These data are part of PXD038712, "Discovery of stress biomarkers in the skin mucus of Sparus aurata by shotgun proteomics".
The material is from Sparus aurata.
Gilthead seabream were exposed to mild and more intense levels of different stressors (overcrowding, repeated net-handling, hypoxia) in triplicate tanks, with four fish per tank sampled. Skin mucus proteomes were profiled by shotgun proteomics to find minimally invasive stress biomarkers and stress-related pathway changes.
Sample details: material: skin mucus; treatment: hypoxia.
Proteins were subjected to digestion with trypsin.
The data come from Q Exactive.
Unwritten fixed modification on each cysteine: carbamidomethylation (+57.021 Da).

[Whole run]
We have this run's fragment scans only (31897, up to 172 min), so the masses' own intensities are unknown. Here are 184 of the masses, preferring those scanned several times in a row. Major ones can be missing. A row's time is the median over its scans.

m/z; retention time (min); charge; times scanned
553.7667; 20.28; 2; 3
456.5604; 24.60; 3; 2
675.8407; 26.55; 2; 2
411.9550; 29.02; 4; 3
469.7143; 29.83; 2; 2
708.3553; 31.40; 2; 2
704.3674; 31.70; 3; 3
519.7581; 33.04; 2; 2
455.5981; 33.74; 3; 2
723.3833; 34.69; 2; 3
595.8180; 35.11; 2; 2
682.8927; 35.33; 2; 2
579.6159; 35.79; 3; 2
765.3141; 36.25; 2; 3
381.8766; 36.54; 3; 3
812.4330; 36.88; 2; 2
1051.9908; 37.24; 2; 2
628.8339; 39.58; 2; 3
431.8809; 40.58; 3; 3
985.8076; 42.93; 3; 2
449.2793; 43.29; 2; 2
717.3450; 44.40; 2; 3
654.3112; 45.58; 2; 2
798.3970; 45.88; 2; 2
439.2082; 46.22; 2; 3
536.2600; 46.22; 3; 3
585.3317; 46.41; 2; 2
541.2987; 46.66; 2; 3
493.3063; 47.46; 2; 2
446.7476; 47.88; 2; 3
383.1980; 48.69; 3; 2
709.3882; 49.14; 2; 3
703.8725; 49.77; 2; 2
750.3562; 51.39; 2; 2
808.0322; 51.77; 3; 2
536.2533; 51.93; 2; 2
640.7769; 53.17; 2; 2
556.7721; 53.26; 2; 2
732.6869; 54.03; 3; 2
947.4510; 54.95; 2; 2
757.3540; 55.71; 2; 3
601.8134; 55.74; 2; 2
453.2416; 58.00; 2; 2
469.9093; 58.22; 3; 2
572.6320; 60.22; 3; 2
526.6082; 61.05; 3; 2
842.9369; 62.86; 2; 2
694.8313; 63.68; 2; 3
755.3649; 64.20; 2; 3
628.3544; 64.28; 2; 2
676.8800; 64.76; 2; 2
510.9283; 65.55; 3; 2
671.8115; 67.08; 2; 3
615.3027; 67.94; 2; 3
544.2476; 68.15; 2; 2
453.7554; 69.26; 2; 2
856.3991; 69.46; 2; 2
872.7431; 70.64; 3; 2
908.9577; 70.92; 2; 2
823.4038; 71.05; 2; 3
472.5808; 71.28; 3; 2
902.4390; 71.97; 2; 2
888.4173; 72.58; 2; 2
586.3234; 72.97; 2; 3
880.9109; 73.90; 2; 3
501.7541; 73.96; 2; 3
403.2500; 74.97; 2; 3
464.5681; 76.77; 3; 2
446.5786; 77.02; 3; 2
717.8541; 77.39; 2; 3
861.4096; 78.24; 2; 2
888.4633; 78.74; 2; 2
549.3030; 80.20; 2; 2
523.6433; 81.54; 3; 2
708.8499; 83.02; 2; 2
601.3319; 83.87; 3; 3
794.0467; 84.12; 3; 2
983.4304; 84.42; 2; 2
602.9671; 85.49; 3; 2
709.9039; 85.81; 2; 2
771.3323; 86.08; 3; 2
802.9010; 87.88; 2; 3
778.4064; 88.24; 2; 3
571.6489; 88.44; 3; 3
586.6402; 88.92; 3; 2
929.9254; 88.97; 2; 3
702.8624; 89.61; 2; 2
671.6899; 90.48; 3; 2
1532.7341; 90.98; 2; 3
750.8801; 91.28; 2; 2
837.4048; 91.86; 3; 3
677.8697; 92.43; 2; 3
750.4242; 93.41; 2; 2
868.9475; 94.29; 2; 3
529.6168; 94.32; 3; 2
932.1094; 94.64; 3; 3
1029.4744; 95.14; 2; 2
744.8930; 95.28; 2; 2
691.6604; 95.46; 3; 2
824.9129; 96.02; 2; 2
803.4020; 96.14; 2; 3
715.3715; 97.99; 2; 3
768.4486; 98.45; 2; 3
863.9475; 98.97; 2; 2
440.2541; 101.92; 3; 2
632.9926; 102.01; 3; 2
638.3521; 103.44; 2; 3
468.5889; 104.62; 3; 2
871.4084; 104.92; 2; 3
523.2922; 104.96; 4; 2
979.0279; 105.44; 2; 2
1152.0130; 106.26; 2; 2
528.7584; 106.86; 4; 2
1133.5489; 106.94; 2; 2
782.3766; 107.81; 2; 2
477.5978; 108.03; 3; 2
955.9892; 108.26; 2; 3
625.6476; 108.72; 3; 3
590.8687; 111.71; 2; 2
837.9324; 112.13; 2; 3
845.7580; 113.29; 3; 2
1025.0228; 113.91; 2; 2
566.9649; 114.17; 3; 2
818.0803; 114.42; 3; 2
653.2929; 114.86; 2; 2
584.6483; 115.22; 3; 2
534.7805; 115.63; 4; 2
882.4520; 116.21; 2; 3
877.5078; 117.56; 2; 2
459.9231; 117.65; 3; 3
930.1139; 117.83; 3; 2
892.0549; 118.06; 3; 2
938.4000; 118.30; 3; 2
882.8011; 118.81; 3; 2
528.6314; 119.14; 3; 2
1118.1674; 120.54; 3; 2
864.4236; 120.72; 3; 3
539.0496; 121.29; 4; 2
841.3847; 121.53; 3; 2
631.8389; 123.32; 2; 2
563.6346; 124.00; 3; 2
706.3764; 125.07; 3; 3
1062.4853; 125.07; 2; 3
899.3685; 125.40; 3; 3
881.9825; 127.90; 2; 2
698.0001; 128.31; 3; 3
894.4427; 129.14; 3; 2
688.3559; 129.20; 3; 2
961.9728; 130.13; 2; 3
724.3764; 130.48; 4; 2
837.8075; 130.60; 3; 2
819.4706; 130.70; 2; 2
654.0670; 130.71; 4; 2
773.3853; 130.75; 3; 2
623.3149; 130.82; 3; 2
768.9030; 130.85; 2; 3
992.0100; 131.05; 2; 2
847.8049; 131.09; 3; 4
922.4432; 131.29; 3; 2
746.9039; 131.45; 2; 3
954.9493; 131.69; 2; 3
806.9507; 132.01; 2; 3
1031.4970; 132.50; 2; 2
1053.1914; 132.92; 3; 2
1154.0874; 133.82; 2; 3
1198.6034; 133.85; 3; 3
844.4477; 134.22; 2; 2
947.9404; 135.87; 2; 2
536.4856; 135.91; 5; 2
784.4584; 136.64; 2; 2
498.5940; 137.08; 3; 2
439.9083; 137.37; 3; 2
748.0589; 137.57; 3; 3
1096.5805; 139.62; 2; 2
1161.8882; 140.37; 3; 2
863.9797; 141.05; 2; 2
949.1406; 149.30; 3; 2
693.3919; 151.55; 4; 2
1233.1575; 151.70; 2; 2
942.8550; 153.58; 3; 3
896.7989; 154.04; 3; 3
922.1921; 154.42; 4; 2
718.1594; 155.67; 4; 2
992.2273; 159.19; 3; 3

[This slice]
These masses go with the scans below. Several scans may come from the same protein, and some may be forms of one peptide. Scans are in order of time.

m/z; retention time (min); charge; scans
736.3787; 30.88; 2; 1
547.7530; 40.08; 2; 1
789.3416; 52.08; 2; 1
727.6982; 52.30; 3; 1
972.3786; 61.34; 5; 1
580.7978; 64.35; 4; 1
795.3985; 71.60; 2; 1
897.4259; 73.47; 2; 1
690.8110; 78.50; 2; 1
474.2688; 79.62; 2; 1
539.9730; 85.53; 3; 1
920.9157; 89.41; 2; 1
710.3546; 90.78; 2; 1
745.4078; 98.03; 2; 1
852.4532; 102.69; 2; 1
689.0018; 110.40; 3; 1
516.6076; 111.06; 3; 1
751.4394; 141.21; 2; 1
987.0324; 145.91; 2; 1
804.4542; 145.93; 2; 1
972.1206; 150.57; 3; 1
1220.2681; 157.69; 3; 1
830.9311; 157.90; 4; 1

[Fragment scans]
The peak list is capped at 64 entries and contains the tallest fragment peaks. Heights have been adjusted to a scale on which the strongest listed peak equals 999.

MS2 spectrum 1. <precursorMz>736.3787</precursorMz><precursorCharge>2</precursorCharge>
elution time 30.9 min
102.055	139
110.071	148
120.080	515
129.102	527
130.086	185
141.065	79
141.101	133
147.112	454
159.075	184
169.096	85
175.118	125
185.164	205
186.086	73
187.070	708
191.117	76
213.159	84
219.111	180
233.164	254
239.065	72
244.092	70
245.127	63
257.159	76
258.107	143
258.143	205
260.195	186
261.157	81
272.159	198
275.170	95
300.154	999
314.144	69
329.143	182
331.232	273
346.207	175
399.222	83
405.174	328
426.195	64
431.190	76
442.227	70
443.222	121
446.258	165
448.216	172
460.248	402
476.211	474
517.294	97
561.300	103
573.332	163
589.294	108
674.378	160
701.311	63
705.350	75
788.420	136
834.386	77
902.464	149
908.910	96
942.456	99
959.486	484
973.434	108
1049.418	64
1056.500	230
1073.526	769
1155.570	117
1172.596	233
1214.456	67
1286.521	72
Annotation: 147.112: y1, 275.170: y2, 346.207: y3, 460.248: y4, 573.332: y5, 674.378: y6, 788.420: y7, 902.464: y8, 959.486: y9, 1073.526: y10, 1172.596: y11, 187.070: b2, 300.154: b3, 399.222: b4, 129.102: y1-H2O, 130.086: y1-NH3, 257.159: y2-H2O, 258.143: y2-NH3, 443.222: y4-NH3, 942.456: y9-NH3, 1056.500: y10-NH3, 1155.570: y11-NH3, 159.075: a2, 272.159: a3, 185.164: IV-CO internal, 186.086: NA internal, 213.159: IV internal, 314.144: NAQ internal, 102.055: imm E
Ranking:
1) GEIVNGNNTLNAQK - 99%
From: Golgi associated, gamma adaptin ear containing, ARF binding protein 1 (GGA1, A0A671UX14)

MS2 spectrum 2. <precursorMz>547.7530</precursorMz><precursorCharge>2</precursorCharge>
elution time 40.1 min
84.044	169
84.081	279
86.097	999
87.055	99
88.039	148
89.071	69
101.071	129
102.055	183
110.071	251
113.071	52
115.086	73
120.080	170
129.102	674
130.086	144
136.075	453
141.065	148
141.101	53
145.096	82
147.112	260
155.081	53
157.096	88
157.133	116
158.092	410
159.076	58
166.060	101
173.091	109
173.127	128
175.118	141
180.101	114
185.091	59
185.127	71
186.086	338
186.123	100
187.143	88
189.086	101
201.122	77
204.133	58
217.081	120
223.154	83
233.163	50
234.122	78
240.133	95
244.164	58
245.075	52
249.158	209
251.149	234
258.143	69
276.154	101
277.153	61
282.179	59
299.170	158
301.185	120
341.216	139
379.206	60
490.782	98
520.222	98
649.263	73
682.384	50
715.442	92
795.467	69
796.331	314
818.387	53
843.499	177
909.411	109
Annotation: 147.112: y1, 276.154: y2, 520.222: y4, 649.263: y5, 796.331: y6, 909.411: y7, 186.086: b2, 299.170: b3, 129.102: y1-H2O, 130.086: y1-NH3, 258.143: y2-H2O, 87.055: a1, 158.092: a2, 84.044: imm E-H2O, 84.081: imm K-NH3, 86.097: imm L/I, 88.039: imm D, 102.055: imm E, 120.080: imm F
Ranking:
1) NAIFEDEEK - 99%
From: Golgi associated, gamma adaptin ear containing, ARF binding protein 1 (GGA1, A0A671UX14)

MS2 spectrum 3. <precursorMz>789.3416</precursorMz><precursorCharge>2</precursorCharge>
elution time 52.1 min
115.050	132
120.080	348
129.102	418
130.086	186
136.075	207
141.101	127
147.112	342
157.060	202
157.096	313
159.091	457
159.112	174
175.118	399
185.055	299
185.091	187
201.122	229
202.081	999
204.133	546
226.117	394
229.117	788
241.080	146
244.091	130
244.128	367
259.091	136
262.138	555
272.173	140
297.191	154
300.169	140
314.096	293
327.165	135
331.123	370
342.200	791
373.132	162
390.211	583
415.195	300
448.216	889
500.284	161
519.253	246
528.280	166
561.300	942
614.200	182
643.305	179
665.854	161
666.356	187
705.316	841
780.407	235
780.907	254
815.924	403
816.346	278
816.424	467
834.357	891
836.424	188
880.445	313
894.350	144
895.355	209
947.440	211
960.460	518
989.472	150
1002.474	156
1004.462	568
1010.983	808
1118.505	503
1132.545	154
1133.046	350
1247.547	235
Annotation: 147.112: y1, 204.133: y2, 390.211: y3, 519.253: y4, 705.316: y6, 834.357: y7, 947.440: y8, 1004.462: y9, 1118.505: y10, 1247.547: y11, 202.081: b2, 331.123: b3, 129.102: y1-H2O, 130.086: y1-NH3, 816.346: y7-H2O, 185.055: b2-NH3, 314.096: b3-NH3, 614.200: b6-NH3, 373.132: NEE internal, 159.091: imm W
Ranking:
1) SNEENGIEGEEWGK - 99%
From: Dynamin-1-like protein (DNM1L, A0A671VDK2)

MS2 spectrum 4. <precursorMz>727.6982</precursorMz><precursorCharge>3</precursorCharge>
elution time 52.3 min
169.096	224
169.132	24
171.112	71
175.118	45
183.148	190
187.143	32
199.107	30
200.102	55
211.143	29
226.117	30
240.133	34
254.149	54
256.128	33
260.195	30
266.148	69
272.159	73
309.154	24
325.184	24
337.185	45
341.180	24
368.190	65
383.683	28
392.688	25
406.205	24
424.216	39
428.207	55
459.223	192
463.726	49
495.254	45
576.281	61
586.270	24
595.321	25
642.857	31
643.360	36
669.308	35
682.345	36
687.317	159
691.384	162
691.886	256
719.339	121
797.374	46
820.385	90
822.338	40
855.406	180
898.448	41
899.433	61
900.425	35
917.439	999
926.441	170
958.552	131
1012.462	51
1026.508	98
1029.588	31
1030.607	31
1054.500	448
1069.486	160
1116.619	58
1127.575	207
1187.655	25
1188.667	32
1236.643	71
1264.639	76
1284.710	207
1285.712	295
Annotation: 175.118: y1, 719.339: y8, 820.385: y9, 917.439: y10, 459.223: y10 2+, 1127.575: y12, 586.270: b4, 687.317: b5, 392.688: b6 2+, 855.406: b7, 428.207: b7 2+, 926.441: b8, 463.726: b8 2+, 1054.500: b9, 576.281: b10 2+, 1264.639: b11, 899.433: y10-H2O, 669.308: b5-H2O, 383.683: b6-H2O 2+, 898.448: a8, 1026.508: a9, 1236.643: a11, 171.112: TP-CO internal, 183.148: PI-CO internal, 199.107: TP internal, 200.102: AQ internal, 211.143: PI internal, 226.117: QP internal, 240.133: PAA internal, 256.128: PTG internal, 341.180: TPAA internal, 368.190: PAAQ internal
Ranking:
1) RWENTPAAQPIPTGSGSQAGR - 99%
From: Vacuolar protein-sorting-associated protein 36 (VPS36, A0A671VRP0)
Further peaks fit a co-eluting peptide: APPASAPVQTSVSLK, 2+, precursor 726.91. Ions: 169.096: b2, 260.195: y2, 266.148: b3, 337.185: b4, 424.216: b5, 495.254: b6, 958.552: y9, 1029.588: y10, 1116.619: y11, 1187.655: y12, 1284.710: y13

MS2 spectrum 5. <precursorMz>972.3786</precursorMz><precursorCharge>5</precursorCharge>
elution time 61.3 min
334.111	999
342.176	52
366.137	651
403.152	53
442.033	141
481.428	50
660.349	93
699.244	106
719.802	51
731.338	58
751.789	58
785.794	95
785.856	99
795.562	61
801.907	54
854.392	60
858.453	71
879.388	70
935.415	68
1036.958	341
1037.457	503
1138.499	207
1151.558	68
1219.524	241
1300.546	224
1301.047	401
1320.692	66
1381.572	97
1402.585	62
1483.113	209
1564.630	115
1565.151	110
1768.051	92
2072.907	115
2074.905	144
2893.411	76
Annotation: no assignments
Ranking: unassigned

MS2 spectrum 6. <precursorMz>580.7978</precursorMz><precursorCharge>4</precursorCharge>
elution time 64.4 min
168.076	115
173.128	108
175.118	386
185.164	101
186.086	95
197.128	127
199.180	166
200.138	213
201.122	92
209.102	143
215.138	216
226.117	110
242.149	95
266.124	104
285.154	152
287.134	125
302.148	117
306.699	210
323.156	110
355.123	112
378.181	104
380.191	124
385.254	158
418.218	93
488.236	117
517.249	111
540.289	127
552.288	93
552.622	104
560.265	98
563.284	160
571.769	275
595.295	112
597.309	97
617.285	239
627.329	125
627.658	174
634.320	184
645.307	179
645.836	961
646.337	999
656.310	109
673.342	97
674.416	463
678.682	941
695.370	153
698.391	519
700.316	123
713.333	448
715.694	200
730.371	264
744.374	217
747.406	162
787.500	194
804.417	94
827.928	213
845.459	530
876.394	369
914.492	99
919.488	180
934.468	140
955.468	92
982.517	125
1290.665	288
Annotation: 175.118: y1, 385.254: y3, 698.391: y6, 845.459: y7, 982.517: y8, 540.289: y9 2+, 597.309: y11 2+, 1290.665: y12, 645.836: y12 2+, 695.370: y13 2+, 827.928: y15 2+, 552.288: y15 3+, 627.329: y17 3+, 646.337: y18 3+, 678.682: y19 3+, 287.134: b3, 186.086: GQ internal, 197.128: VP internal, 226.117: QP internal, 266.124: QH internal, 380.191: QPGP internal, 517.249: PGPQH internal, 645.307: PGPQHQ internal, 552.622: y15 3+ 13C, 627.658: y17 3+ 13C
Ranking:
1) SAQPGPQHQVPGGPHFGQQPIR - 99%
From: LIM domain containing preferred translocation partner in lipoma (LPP, A0A671UR65)

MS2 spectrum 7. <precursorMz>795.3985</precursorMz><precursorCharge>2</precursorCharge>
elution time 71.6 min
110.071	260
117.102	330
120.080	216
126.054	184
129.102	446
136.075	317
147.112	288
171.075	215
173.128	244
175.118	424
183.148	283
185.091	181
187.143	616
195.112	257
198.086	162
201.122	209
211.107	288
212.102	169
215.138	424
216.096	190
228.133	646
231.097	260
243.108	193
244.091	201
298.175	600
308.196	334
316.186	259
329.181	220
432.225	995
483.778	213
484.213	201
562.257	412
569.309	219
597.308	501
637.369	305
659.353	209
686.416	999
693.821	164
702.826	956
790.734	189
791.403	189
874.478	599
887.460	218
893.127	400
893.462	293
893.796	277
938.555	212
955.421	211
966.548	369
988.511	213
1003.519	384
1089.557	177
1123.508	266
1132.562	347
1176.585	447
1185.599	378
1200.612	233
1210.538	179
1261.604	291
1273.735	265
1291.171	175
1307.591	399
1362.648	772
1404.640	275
Annotation: 175.118: y1, 686.416: y6, 874.478: y8, 1003.519: y9, 1132.562: y10, 1261.604: y11, 1362.648: y12, 228.133: b2, 329.181: b3, 211.107: b2-NH3, 298.175: PLS internal
Ranking:
1) VQTEEEGMPLSTIR - 99%
From: cyclin-dependent kinase (CDK6, A0A671TN83)
Further peaks fit a co-eluting peptide: TLTVSTTEVVQPGMK, 2+, precursor 795.92. Ions: 147.112: y1, 215.138: b2, 316.186: b3, 432.225: y4, 659.353: y6, 887.460: y8, 988.511: y9, 1089.557: y10, 1176.585: y11

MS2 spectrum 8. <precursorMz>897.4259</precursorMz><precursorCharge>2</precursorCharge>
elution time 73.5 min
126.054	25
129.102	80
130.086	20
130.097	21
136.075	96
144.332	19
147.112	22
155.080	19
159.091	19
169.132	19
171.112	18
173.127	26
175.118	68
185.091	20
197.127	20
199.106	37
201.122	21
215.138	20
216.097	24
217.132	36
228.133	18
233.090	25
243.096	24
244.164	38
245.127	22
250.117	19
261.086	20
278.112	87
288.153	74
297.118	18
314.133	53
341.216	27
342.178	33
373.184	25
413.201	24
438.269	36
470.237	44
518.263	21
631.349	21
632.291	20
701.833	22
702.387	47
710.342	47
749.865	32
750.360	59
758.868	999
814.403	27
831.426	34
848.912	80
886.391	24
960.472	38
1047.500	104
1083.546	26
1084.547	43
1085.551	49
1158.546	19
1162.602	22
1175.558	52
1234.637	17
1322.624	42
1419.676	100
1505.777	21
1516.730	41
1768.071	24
Annotation: 175.118: y1, 518.263: y4, 631.349: y5, 702.387: y6, 831.426: y7, 960.472: y8, 1047.500: y9, 1175.558: y10, 1322.624: y11, 1419.676: y12, 710.342: y12 2+, 1516.730: y13, 758.868: y13 2+, 278.112: b2, 373.184: y3-NH3, 814.403: y7-NH3, 701.833: y12-NH3 2+, 749.865: y13-H2O 2+, 750.360: y13-NH3 2+, 261.086: b2-NH3, 250.117: a2, 216.097: QS internal, 217.132: PF-CO internal, 245.127: PF internal, 342.178: PPF internal, 470.237: PPFQ internal, 136.075: imm Y
Ranking:
1) YNPPFQSEEALQNTR - 99%
From: Nuclear pore complex protein Nup133 (NUP133, A0A671TRN4)

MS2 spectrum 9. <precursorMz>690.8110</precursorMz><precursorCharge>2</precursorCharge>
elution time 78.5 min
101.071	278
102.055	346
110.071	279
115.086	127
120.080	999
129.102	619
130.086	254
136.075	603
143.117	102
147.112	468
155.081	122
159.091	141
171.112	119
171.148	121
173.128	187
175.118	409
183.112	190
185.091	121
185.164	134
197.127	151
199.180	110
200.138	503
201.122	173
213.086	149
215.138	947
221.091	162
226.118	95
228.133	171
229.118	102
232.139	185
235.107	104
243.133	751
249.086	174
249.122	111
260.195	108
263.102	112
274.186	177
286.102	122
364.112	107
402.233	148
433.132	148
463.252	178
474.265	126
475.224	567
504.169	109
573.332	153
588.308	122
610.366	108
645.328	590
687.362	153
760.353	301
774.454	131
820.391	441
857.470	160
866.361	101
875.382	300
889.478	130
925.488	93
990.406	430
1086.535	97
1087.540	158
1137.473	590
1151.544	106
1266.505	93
Annotation: 175.118: y1, 232.139: y2, 475.224: y5, 588.308: y6, 645.328: y7, 760.353: y8, 875.382: y9, 990.406: y10, 1137.473: y11, 243.133: b2, 215.138: a2, 143.117: GL-CO internal, 171.112: GL internal, 228.133: GLG internal, 235.107: FD-CO internal, 263.102: FD internal, 102.055: imm E, 120.080: imm F
Ranking:
1) LEFDDDGLGGEGR as its M+1 isotope - 99%
From: DNA topoisomerase 2 (TOP2B, A0A671W9N2)

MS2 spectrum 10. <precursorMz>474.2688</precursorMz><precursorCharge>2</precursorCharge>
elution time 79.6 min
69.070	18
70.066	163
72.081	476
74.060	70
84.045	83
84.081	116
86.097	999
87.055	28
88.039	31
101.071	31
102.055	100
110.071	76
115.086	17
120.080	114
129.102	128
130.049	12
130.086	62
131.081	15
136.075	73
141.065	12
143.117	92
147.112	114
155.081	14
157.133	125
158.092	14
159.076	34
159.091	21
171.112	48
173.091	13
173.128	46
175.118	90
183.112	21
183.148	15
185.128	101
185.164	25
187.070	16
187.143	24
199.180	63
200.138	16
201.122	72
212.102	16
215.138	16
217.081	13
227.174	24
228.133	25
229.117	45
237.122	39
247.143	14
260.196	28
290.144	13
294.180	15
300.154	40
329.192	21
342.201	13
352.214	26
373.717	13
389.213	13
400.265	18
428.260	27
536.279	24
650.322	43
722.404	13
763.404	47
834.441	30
Annotation: 175.118: y1, 290.144: y2, 389.213: y3, 536.279: y4, 650.322: y5, 763.404: y6, 834.441: y7, 185.128: b2, 158.092: y1-NH3, 157.133: a2, 200.138: LN-CO internal, 228.133: LN internal, 247.143: FV internal, 72.081: imm V, 86.097: imm L/I, 87.055: imm N, 88.039: imm D, 120.080: imm F
Ranking:
1) IALNFVDR - 99%
From: LIM domain containing preferred translocation partner in lipoma (LPP, A0A671UR65)

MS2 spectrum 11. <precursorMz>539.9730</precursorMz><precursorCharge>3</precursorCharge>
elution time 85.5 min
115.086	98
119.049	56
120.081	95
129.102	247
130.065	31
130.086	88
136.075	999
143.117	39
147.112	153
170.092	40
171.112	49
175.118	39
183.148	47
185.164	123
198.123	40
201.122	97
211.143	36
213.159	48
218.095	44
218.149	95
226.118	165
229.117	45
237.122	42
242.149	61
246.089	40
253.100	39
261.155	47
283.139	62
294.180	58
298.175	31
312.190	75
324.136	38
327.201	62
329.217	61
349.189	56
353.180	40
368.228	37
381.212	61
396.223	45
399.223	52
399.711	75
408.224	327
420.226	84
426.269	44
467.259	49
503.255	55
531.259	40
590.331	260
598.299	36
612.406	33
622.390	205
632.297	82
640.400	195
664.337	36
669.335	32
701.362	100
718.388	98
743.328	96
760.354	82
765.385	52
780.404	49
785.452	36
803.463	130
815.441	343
Annotation: 147.112: y1, 218.149: y2, 349.189: y3, 420.226: y4, 590.331: y6, 718.388: y7, 815.441: y8, 408.224: y8 2+, 329.217: b3, 426.269: b4, 640.400: b6, 803.463: b7, 129.102: y1-H2O, 130.086: y1-NH3, 201.122: y2-NH3, 701.362: y7-NH3, 399.711: y8-NH3 2+, 312.190: b3-NH3, 622.390: b6-H2O, 785.452: b7-H2O, 612.406: a6, 143.117: GL-CO internal, 171.112: GL internal, 183.148: PI-CO internal, 198.123: PQ-CO internal, 211.143: PI internal, 226.118: PQ internal, 242.149: GLA internal, 283.139: PQG internal, 298.175: LSP internal, 396.223: PQGL internal, 399.223: SPIT internal, 467.259: PQGLA internal, 598.299: PQGLAM internal, 136.075: imm Y
Ranking:
1) KLSPITYPQGLAMAK - 99%
From: small monomeric GTPase (RAC1, A0A671XWJ7)
Further peaks fit a co-eluting peptide: LVNMLDAVQENQNK, 3+, precursor 539.28. Ions: 213.159: b2, 261.155: y2, 327.201: b3, 503.255: y4, 632.297: y5, 760.354: y6

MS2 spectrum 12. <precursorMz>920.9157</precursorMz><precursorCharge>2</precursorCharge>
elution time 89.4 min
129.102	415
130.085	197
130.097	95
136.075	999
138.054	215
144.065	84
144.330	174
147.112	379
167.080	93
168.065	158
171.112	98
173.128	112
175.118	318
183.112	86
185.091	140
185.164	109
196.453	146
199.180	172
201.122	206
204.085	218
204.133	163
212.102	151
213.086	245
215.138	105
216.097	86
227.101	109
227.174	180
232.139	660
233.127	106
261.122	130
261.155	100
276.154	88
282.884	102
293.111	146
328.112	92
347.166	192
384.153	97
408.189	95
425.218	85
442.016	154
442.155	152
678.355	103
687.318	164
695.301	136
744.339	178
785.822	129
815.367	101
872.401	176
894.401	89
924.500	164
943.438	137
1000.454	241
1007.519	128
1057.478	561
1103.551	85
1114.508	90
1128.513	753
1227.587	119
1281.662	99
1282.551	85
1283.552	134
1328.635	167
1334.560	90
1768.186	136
Annotation: 175.118: y1, 1328.635: y9, 815.367: y12 2+, 212.102: b2, 384.153: b4
Ranking:
1) NPDGELM[+15.9949]PWCFFRR - 30%
From: trypsin (LOC115596837, A0A671WY39), if the peptide is right

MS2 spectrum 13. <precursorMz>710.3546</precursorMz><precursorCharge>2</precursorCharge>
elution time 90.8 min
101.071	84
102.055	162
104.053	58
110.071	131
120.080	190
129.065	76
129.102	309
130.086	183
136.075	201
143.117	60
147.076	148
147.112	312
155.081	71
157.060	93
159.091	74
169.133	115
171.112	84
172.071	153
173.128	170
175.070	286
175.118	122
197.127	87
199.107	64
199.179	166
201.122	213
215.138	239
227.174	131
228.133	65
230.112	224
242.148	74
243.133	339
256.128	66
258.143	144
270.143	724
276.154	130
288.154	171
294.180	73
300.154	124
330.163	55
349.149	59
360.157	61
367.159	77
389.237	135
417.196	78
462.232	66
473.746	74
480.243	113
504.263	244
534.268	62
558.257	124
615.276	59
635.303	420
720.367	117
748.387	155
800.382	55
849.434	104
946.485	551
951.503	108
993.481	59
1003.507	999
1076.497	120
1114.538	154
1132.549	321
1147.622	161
Annotation: 147.112: y1, 276.154: y2, 389.237: y3, 504.263: y4, 635.303: y5, 748.387: y6, 849.434: y7, 946.485: y8, 473.746: y8 2+, 1003.507: y9, 1132.549: y10, 175.070: b2, 288.154: b3, 417.196: b4, 129.102: y1-H2O, 130.086: y1-NH3, 258.143: y2-H2O, 1114.538: y10-H2O, 157.060: b2-H2O, 270.143: b3-H2O, 147.076: a2, 155.081: GP internal, 171.112: PT-CO internal, 173.128: SL-CO internal, 197.127: TI-H2O internal, 199.107: PT internal, 201.122: SL internal, 215.138: TI internal, 243.133: LE internal, 256.128: GPT internal, 300.154: LEG internal, 330.163: SLE internal, 360.157: IMD internal, 558.257: PTIMD internal, 102.055: imm E, 104.053: imm M
Ranking:
1) SSLEGPTIMDIEK - 99%
From: Cytoplasmic FMR1-interacting protein (CYFIP1, A0A671VVB8)

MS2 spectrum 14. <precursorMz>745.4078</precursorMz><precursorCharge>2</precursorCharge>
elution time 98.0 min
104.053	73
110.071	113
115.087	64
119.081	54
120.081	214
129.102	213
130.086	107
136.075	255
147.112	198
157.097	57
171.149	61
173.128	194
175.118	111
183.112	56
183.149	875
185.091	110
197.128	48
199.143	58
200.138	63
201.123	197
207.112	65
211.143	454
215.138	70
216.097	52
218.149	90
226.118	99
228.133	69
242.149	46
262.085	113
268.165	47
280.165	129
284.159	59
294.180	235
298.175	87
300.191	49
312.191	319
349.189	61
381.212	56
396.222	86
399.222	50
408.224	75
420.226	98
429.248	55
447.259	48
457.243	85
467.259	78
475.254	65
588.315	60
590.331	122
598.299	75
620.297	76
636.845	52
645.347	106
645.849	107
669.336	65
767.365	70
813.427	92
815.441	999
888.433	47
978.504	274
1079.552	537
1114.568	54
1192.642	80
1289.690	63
Against scan 11, this peptide measures about 128.10 Da lighter. Recurring here: scan 11's y1, y2, y3, y4, y6, y8 and y8 2+. Moved by the same mass: scan 11's b3 to 201.123 (b2 here), b4 to 298.175 (b3 here).
Annotation: 147.112: y1, 218.149: y2, 349.189: y3, 420.226: y4, 590.331: y6, 815.441: y8, 408.224: y8 2+, 978.504: y9, 1079.552: y10, 1192.642: y11, 1289.690: y12, 645.347: y12 2+, 201.123: b2, 298.175: b3, 129.102: y1-H2O, 130.086: y1-NH3, 200.138: y2-H2O, 183.112: b2-H2O, 280.165: b3-H2O, 173.128: a2, 157.097: SP-CO internal, 183.149: PI-CO internal, 185.091: SP internal, 197.128: IT-H2O internal, 211.143: PI internal, 215.138: IT internal, 226.118: PQ internal, 242.149: GLA internal, 294.180: PIT-H2O internal, 312.191: PIT internal, 396.222: PQGL internal, 399.222: SPIT internal, 467.259: PQGLA internal, 475.254: PITY internal, 598.299: PQGLAM internal, 104.053: imm M, 136.075: imm Y, 645.849: y12 2+ 13C
Ranking:
1) LSPITYPQGLAMAK - 99%
From: small monomeric GTPase (RAC1, A0A671XWJ7)

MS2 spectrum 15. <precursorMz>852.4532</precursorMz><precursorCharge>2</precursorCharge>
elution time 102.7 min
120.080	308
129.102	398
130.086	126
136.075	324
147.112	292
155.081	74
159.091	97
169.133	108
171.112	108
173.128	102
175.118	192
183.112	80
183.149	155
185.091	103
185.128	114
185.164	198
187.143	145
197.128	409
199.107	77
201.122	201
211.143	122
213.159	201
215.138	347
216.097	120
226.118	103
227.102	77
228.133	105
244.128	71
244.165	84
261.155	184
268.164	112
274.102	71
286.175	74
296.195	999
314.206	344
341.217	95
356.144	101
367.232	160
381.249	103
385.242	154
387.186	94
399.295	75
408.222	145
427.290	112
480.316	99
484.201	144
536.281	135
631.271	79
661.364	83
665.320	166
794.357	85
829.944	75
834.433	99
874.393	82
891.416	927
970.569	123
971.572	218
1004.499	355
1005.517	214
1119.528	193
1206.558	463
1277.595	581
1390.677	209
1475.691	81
Annotation: 147.112: y1, 261.155: y2, 408.222: y3, 536.281: y4, 665.320: y5, 794.357: y6, 891.416: y7, 1004.499: y8, 1119.528: y9, 1206.558: y10, 1277.595: y11, 1390.677: y12, 215.138: b2, 314.206: b3, 427.290: b4, 129.102: y1-H2O, 130.086: y1-NH3, 244.128: y2-NH3, 874.393: y7-NH3, 197.128: b2-H2O, 296.195: b3-H2O, 480.316: b5-H2O, 187.143: a2, 399.295: a4, 173.128: TV-CO internal, 183.112: TV-H2O internal, 183.149: LP-CO internal, 185.128: LA internal, 185.164: VL-CO internal, 199.107: PE-CO internal, 201.122: TV internal, 211.143: LP internal, 213.159: VL internal, 227.102: PE internal, 274.102: ASD internal, 356.144: PEE internal, 385.242: TVLA internal, 387.186: LASD internal, 484.201: PEEQ internal, 631.271: PEEQF internal, 120.080: imm F
Ranking:
1) LTVLASDLPEEQFNK - 90%
From: Nuclear pore complex protein Nup133 (NUP133, A0A671TRN4)

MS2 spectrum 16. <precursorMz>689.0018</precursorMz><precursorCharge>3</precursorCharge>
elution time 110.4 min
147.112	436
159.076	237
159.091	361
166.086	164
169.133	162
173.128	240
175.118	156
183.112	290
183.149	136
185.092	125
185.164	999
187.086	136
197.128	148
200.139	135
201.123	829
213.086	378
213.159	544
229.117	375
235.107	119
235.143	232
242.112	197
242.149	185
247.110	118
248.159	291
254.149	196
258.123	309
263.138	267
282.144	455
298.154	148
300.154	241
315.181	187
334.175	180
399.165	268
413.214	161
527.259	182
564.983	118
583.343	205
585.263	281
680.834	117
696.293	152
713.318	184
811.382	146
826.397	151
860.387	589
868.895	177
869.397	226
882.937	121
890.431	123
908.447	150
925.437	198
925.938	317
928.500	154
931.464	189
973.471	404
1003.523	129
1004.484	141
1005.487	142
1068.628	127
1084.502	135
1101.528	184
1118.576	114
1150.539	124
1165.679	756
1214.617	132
Annotation: 147.112: y1, 413.214: y3, 585.263: y5, 713.318: y6, 860.387: y7, 973.471: y8, 1101.528: y9, 1214.617: y10, 1004.484: y18 2+, 159.076: b2, 696.293: y6-NH3, 1084.502: y9-NH3, 242.112: b3-H2O
Ranking:
1) GTTGTQASFLQLFQGDHEK - 99%
From: Adenylosuccinate lyase (ADSL, A0A671WJR6)

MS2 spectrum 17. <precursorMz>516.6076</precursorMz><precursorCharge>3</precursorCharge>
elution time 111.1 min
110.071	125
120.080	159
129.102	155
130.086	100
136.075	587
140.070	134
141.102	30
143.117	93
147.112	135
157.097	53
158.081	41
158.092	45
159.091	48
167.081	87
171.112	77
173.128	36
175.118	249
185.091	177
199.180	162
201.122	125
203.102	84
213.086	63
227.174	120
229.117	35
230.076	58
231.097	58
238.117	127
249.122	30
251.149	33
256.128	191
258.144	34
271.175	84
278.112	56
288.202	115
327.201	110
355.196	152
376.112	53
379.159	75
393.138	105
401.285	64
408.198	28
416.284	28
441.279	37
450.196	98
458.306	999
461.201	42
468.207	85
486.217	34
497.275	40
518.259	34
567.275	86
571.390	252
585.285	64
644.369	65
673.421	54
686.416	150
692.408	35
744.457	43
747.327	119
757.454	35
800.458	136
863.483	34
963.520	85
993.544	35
Annotation: 175.118: y1, 288.202: y2, 401.285: y3, 458.306: y4, 571.390: y5, 686.416: y6, 800.458: y7, 963.520: y8, 231.097: b2, 486.217: b5, 585.285: b6, 158.092: y1-NH3, 271.175: y2-NH3, 441.279: y4-NH3, 213.086: b2-H2O, 468.207: b5-H2O, 567.275: b6-H2O, 203.102: a2, 143.117: AV-CO internal, 157.097: PS-CO internal, 167.081: PS-H2O internal, 171.112: AV internal, 185.091: PS internal, 199.180: LL-CO internal, 201.122: DI-CO internal, 227.174: LL internal, 229.117: DI internal, 230.076: ND internal, 238.117: PSA-H2O internal, 256.128: PSA internal, 258.144: SAV internal, 278.112: YN internal, 355.196: PSAV internal, 393.138: YND internal, 518.259: PSAVY internal, 136.075: imm Y
Ranking:
1) ETPSAVYNDIGLLR - 99%
From: trypsin (LOC115596837, A0A671WY39)

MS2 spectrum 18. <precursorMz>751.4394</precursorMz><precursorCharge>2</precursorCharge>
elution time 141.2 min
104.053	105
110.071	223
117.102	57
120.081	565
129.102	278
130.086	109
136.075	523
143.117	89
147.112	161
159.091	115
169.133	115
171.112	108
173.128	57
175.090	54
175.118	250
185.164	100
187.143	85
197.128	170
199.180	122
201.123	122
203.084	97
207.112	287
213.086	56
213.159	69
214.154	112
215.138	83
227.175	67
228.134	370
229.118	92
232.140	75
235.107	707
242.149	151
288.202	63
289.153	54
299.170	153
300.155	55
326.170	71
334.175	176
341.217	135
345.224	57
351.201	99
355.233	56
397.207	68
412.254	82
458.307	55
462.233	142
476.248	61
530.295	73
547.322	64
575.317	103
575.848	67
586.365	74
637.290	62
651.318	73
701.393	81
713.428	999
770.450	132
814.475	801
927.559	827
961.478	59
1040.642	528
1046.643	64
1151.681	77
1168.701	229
Annotation: 175.118: y1, 232.140: y2, 345.224: y3, 458.307: y4, 713.428: y7, 814.475: y8, 927.559: y9, 1040.642: y10, 1168.701: y11, 235.107: b2, 334.175: b3, 462.233: b4, 575.317: b5, 1151.681: y11-NH3, 575.848: y11-H2O 2+, 207.112: a2, 547.322: a5, 143.117: AV-CO internal, 171.112: AV internal, 173.128: SL-CO internal, 187.143: LT-CO internal, 197.128: LT-H2O internal, 199.180: LL-CO internal, 201.123: SL internal, 214.154: QL-CO internal, 215.138: LT internal, 227.175: LL internal, 228.134: VQ internal, 242.149: QL internal, 299.170: AVQ internal, 341.217: VQL internal, 355.233: QLL internal, 412.254: AVQL internal, 136.075: imm Y
Ranking:
1) YAVQLLTPASLLGR - 99%
From: RuvB-like helicase (RUVBL1, A0A671W2D9)

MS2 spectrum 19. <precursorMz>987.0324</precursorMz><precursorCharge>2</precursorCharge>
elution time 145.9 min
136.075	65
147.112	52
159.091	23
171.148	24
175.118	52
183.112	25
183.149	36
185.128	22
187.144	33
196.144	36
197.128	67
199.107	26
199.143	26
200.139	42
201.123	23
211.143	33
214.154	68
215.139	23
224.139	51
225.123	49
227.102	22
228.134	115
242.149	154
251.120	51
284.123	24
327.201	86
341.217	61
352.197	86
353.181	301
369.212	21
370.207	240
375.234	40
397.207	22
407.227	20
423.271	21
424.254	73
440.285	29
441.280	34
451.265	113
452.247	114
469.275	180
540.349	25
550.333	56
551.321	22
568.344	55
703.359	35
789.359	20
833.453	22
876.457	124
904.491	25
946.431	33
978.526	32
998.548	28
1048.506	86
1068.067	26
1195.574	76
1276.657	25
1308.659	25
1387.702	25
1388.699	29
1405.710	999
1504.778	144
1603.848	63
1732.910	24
Annotation: 175.118: y1, 375.234: y3, 876.457: y7, 1048.506: y9, 1195.574: y10, 1308.659: y11, 1405.710: y12, 703.359: y12 2+, 1504.778: y13, 1603.848: y14, 242.149: b2, 370.207: b3, 469.275: b4, 568.344: b5, 1387.702: y12-H2O, 224.139: b2-H2O, 225.123: b2-NH3, 352.197: b3-H2O, 353.181: b3-NH3, 451.265: b4-H2O, 452.247: b4-NH3, 550.333: b5-H2O, 551.321: b5-NH3, 214.154: a2, 441.280: a4, 540.349: a5, 171.148: VV-CO internal, 183.112: LS-H2O internal, 183.149: PL-CO internal, 197.128: VP internal, 199.143: VV internal, 200.139: QV-CO internal, 201.123: LS internal, 211.143: PL internal, 228.134: QV internal, 327.201: QVV internal, 341.217: LQV internal, 424.254: QVVP internal, 440.285: LQVV internal, 1388.699: y12-H2O 13C
Ranking:
1) QLQVVPLFGDMQIELSR - 99%
From: Cytoplasmic FMR1-interacting protein (CYFIP1, A0A671VVB8)

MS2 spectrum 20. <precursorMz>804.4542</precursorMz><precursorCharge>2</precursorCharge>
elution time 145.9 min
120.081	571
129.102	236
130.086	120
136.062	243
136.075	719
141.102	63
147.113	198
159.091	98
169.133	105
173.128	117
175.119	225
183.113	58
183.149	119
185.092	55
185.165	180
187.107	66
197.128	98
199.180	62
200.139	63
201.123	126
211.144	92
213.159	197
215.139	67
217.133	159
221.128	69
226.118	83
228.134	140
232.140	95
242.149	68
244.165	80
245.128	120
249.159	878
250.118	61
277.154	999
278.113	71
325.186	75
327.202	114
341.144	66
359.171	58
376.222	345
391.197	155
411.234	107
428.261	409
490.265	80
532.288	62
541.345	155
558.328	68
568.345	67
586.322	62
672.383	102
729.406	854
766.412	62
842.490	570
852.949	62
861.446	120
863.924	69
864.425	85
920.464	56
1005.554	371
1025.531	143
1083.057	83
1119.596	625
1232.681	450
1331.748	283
Annotation: 175.119: y1, 232.140: y2, 428.261: y4, 541.345: y5, 672.383: y6, 729.406: y7, 842.490: y8, 1005.554: y9, 1119.596: y10, 1232.681: y11, 1331.748: y12, 277.154: b2, 376.222: b3, 766.412: b6, 411.234: y4-NH3, 586.322: b5-NH3, 249.159: a2, 169.133: PV-CO internal, 183.149: LP-CO internal, 185.165: IV-CO internal, 197.128: PV internal, 200.139: LN-CO internal, 211.144: LP internal, 213.159: IV internal, 228.134: LN internal, 250.118: NY-CO internal, 278.113: NY internal, 327.202: VLN internal, 391.197: LNY internal, 490.265: VLNY internal, 136.075: imm Y
Ranking:
1) YIVLNYLGMLPVGR - 99%
From: BCL2 like 13 (bcl2l13, A0A671UDI9)

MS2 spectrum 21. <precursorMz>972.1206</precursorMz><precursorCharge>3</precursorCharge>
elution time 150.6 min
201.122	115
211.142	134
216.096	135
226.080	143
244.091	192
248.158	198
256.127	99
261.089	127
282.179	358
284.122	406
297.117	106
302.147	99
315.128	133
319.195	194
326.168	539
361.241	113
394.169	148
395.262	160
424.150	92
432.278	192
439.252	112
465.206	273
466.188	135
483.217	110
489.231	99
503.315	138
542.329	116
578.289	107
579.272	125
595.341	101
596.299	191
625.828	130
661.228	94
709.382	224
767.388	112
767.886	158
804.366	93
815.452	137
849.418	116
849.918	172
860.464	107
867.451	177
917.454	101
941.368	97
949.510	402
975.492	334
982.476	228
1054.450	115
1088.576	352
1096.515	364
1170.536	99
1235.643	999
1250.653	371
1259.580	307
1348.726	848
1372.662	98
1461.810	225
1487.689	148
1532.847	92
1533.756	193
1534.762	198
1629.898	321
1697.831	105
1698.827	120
Annotation: 248.158: y2, 361.241: y3, 432.278: y4, 595.341: y5, 709.382: y6, 867.451: y8, 982.476: y9, 1096.515: y10, 1259.580: y11, 1372.662: y12, 1487.689: y13, 1697.831: y15, 849.418: y15 2+, 941.368: b8, 1054.450: b9, 661.228: b6-H2O, 326.168: PLD internal, 424.150: MEY internal, 439.252: PLDL internal, 489.231: YPLD internal, 849.918: y15 2+ 13C, 1698.827: y15 13C
Ranking:
1) EASMMEYVLYPLDLYNDSANYALTK - 99%
From: Cytoplasmic FMR1-interacting protein (CYFIP1, A0A671VVB8)
Further peaks fit a co-eluting peptide: ENAPAIIFIDEIDAIATK, 2+, precursor 972.52. Ions: 244.091: b2, 315.128: b3, 319.195: y3, 483.217: b5, 503.315: y5, 596.299: b6, 860.464: y8, 975.492: y9, 1088.576: y10, 1235.643: y11, 1348.726: y12, 1461.810: y13, 1532.847: y14, 1629.898: y15

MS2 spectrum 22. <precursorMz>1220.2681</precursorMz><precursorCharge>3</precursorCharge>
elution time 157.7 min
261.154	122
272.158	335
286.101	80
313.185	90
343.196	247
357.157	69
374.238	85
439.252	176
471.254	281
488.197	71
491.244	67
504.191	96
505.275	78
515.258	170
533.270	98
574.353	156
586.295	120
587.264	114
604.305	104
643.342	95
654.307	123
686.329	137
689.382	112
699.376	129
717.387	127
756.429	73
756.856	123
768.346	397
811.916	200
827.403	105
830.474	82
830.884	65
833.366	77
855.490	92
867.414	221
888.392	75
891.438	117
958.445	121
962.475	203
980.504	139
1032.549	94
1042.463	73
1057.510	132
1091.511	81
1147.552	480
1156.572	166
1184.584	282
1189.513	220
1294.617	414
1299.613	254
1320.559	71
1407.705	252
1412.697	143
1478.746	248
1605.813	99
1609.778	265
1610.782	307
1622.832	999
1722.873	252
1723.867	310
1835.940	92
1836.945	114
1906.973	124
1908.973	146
Annotation: 491.244: y4, 654.307: y5, 768.346: y6, 867.414: y7, 980.504: y8, 1184.584: y10, 1299.613: y11, 1412.697: y12, 1622.832: y14, 811.916: y14 2+, 272.158: b3, 343.196: b4, 471.254: b5, 827.403: b8, 958.445: b9, 1057.510: b10, 1156.572: b11, 1605.813: y14-NH3, 313.185: LAQ internal, 357.157: PQM internal, 439.252: PLLD internal, 488.197: PQMM internal, 587.264: PQMMV internal, 643.342: PLLDGF internal, 686.329: PQMMVV internal
Ranking:
1) SALAQPQMMVVSDTAEMFVPLLDGFLVNYQESK - 99%
From: SEC24 homolog D, COPII coat complex component (SEC24D, A0A671YUA6)
Further peaks fit a co-eluting peptide: ATGFGVALLMALFGQASDDSLLNK, 2+, precursor 1220.13. Ions: 261.154: y2, 374.238: y3, 533.270: b6, 574.353: y5, 604.305: b7, 689.382: y6, 717.387: b8, 830.474: b9, 891.438: y8, 962.475: y9, 1032.549: b11, 1147.552: y11, 1294.617: y12, 1407.705: y13, 1478.746: y14, 1609.778: y15, 1722.873: y16, 1835.940: y17, 1906.973: y18

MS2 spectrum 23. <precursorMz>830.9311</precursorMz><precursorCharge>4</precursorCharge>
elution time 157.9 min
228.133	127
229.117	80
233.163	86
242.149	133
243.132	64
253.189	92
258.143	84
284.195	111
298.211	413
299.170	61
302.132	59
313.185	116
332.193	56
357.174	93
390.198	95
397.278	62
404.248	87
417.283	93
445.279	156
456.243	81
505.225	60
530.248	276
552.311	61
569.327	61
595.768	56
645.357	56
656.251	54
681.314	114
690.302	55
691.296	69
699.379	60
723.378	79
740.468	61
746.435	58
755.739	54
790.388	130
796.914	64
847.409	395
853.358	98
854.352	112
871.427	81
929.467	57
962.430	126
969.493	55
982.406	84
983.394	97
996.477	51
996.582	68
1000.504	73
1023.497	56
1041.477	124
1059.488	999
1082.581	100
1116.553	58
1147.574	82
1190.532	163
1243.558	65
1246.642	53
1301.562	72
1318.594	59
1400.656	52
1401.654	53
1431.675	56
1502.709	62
Annotation: 404.248: y4, 790.388: y8, 847.409: y9, 962.430: y10, 1059.488: y11, 530.248: y11 2+, 1190.532: y12, 595.768: y12 2+, 1318.594: y13, 1431.675: y14, 1502.709: y15, 298.211: b3, 445.279: b4, 740.468: b7, 996.582: b9, 1041.477: y11-H2O, 1301.562: y13-NH3, 417.283: a4, 228.133: VQ internal, 242.149: LQ internal, 258.143: SGL internal, 299.170: VQA internal, 302.132: TEA internal, 313.185: QAL internal, 552.311: PVVQQ internal, 699.379: PVVQQF internal
Ranking:
1) ALIFPVVQQFTEAFVQALQMPDGPSSDSGLK - 90%
From: Importin 9 (IPO9, A0A671XL07)

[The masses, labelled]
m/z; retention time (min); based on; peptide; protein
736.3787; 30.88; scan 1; GEIVNGNNTLNAQK; GGA1
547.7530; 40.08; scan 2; NAIFEDEEK; GGA1
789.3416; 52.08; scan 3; SNEENGIEGEEWGK; DNM1L
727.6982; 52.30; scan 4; RWENTPAAQPIPTGSGSQAGR; VPS36
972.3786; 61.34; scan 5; unknown; -
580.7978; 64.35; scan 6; SAQPGPQHQVPGGPHFGQQPIR; LPP
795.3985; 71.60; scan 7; VQTEEEGMPLSTIR; CDK6
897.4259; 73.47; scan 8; YNPPFQSEEALQNTR; NUP133
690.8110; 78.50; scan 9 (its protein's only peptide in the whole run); LEFDDDGLGGEGR as its M+1 isotope; TOP2B (rests on one peptide)
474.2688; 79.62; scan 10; IALNFVDR; LPP
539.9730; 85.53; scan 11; KLSPITYPQGLAMAK; RAC1
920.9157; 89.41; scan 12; NPDGELM[+15.9949]PWCFFRR (only a guess); trypsin (A0A671WY39), if the peptide is right
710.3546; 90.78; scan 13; SSLEGPTIMDIEK; CYFIP1
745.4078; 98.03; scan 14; LSPITYPQGLAMAK; RAC1
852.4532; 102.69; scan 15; LTVLASDLPEEQFNK; NUP133
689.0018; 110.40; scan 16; GTTGTQASFLQLFQGDHEK; ADSL
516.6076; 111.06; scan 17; ETPSAVYNDIGLLR; trypsin (A0A671WY39)
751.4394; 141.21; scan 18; YAVQLLTPASLLGR; RUVBL1
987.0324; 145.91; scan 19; QLQVVPLFGDMQIELSR; CYFIP1
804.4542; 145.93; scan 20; YIVLNYLGMLPVGR; bcl2l13
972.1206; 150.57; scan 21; EASMMEYVLYPLDLYNDSANYALTK; CYFIP1
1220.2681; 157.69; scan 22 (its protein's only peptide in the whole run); SALAQPQMMVVSDTAEMFVPLLDGFLVNYQESK; SEC24D (rests on one peptide)
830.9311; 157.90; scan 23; ALIFPVVQQFTEAFVQALQMPDGPSSDSGLK; IPO9

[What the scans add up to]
- Scans 1 and 2: 2 peptides of Golgi associated, gamma adaptin ear containing, ARF binding protein 1 (GGA1, A0A671UX14). These scans cover residues 166-174 and 299-312 of its 658 residues.
- Scans 6 and 10: 2 peptides of LIM domain containing preferred translocation partner in lipoma (LPP, A0A671UR65). These scans cover residues 225-246 and 591-598 of its 728 residues.
- Scans 8 and 15: 2 peptides of Nuclear pore complex protein Nup133 (NUP133, A0A671TRN4). These scans cover residues 371-385 and 958-972 of its 1138 residues.
- Scans 11 and 14: 2 peptides of small monomeric GTPase (RAC1, A0A671XWJ7). These scans cover residues 138-152 of its 197 residues.
- Scans 13, 19 and 21: 3 peptides of Cytoplasmic FMR1-interacting protein (CYFIP1, A0A671VVB8). These scans cover residues 301-317, 582-594 and 657-681 of its 1253 residues.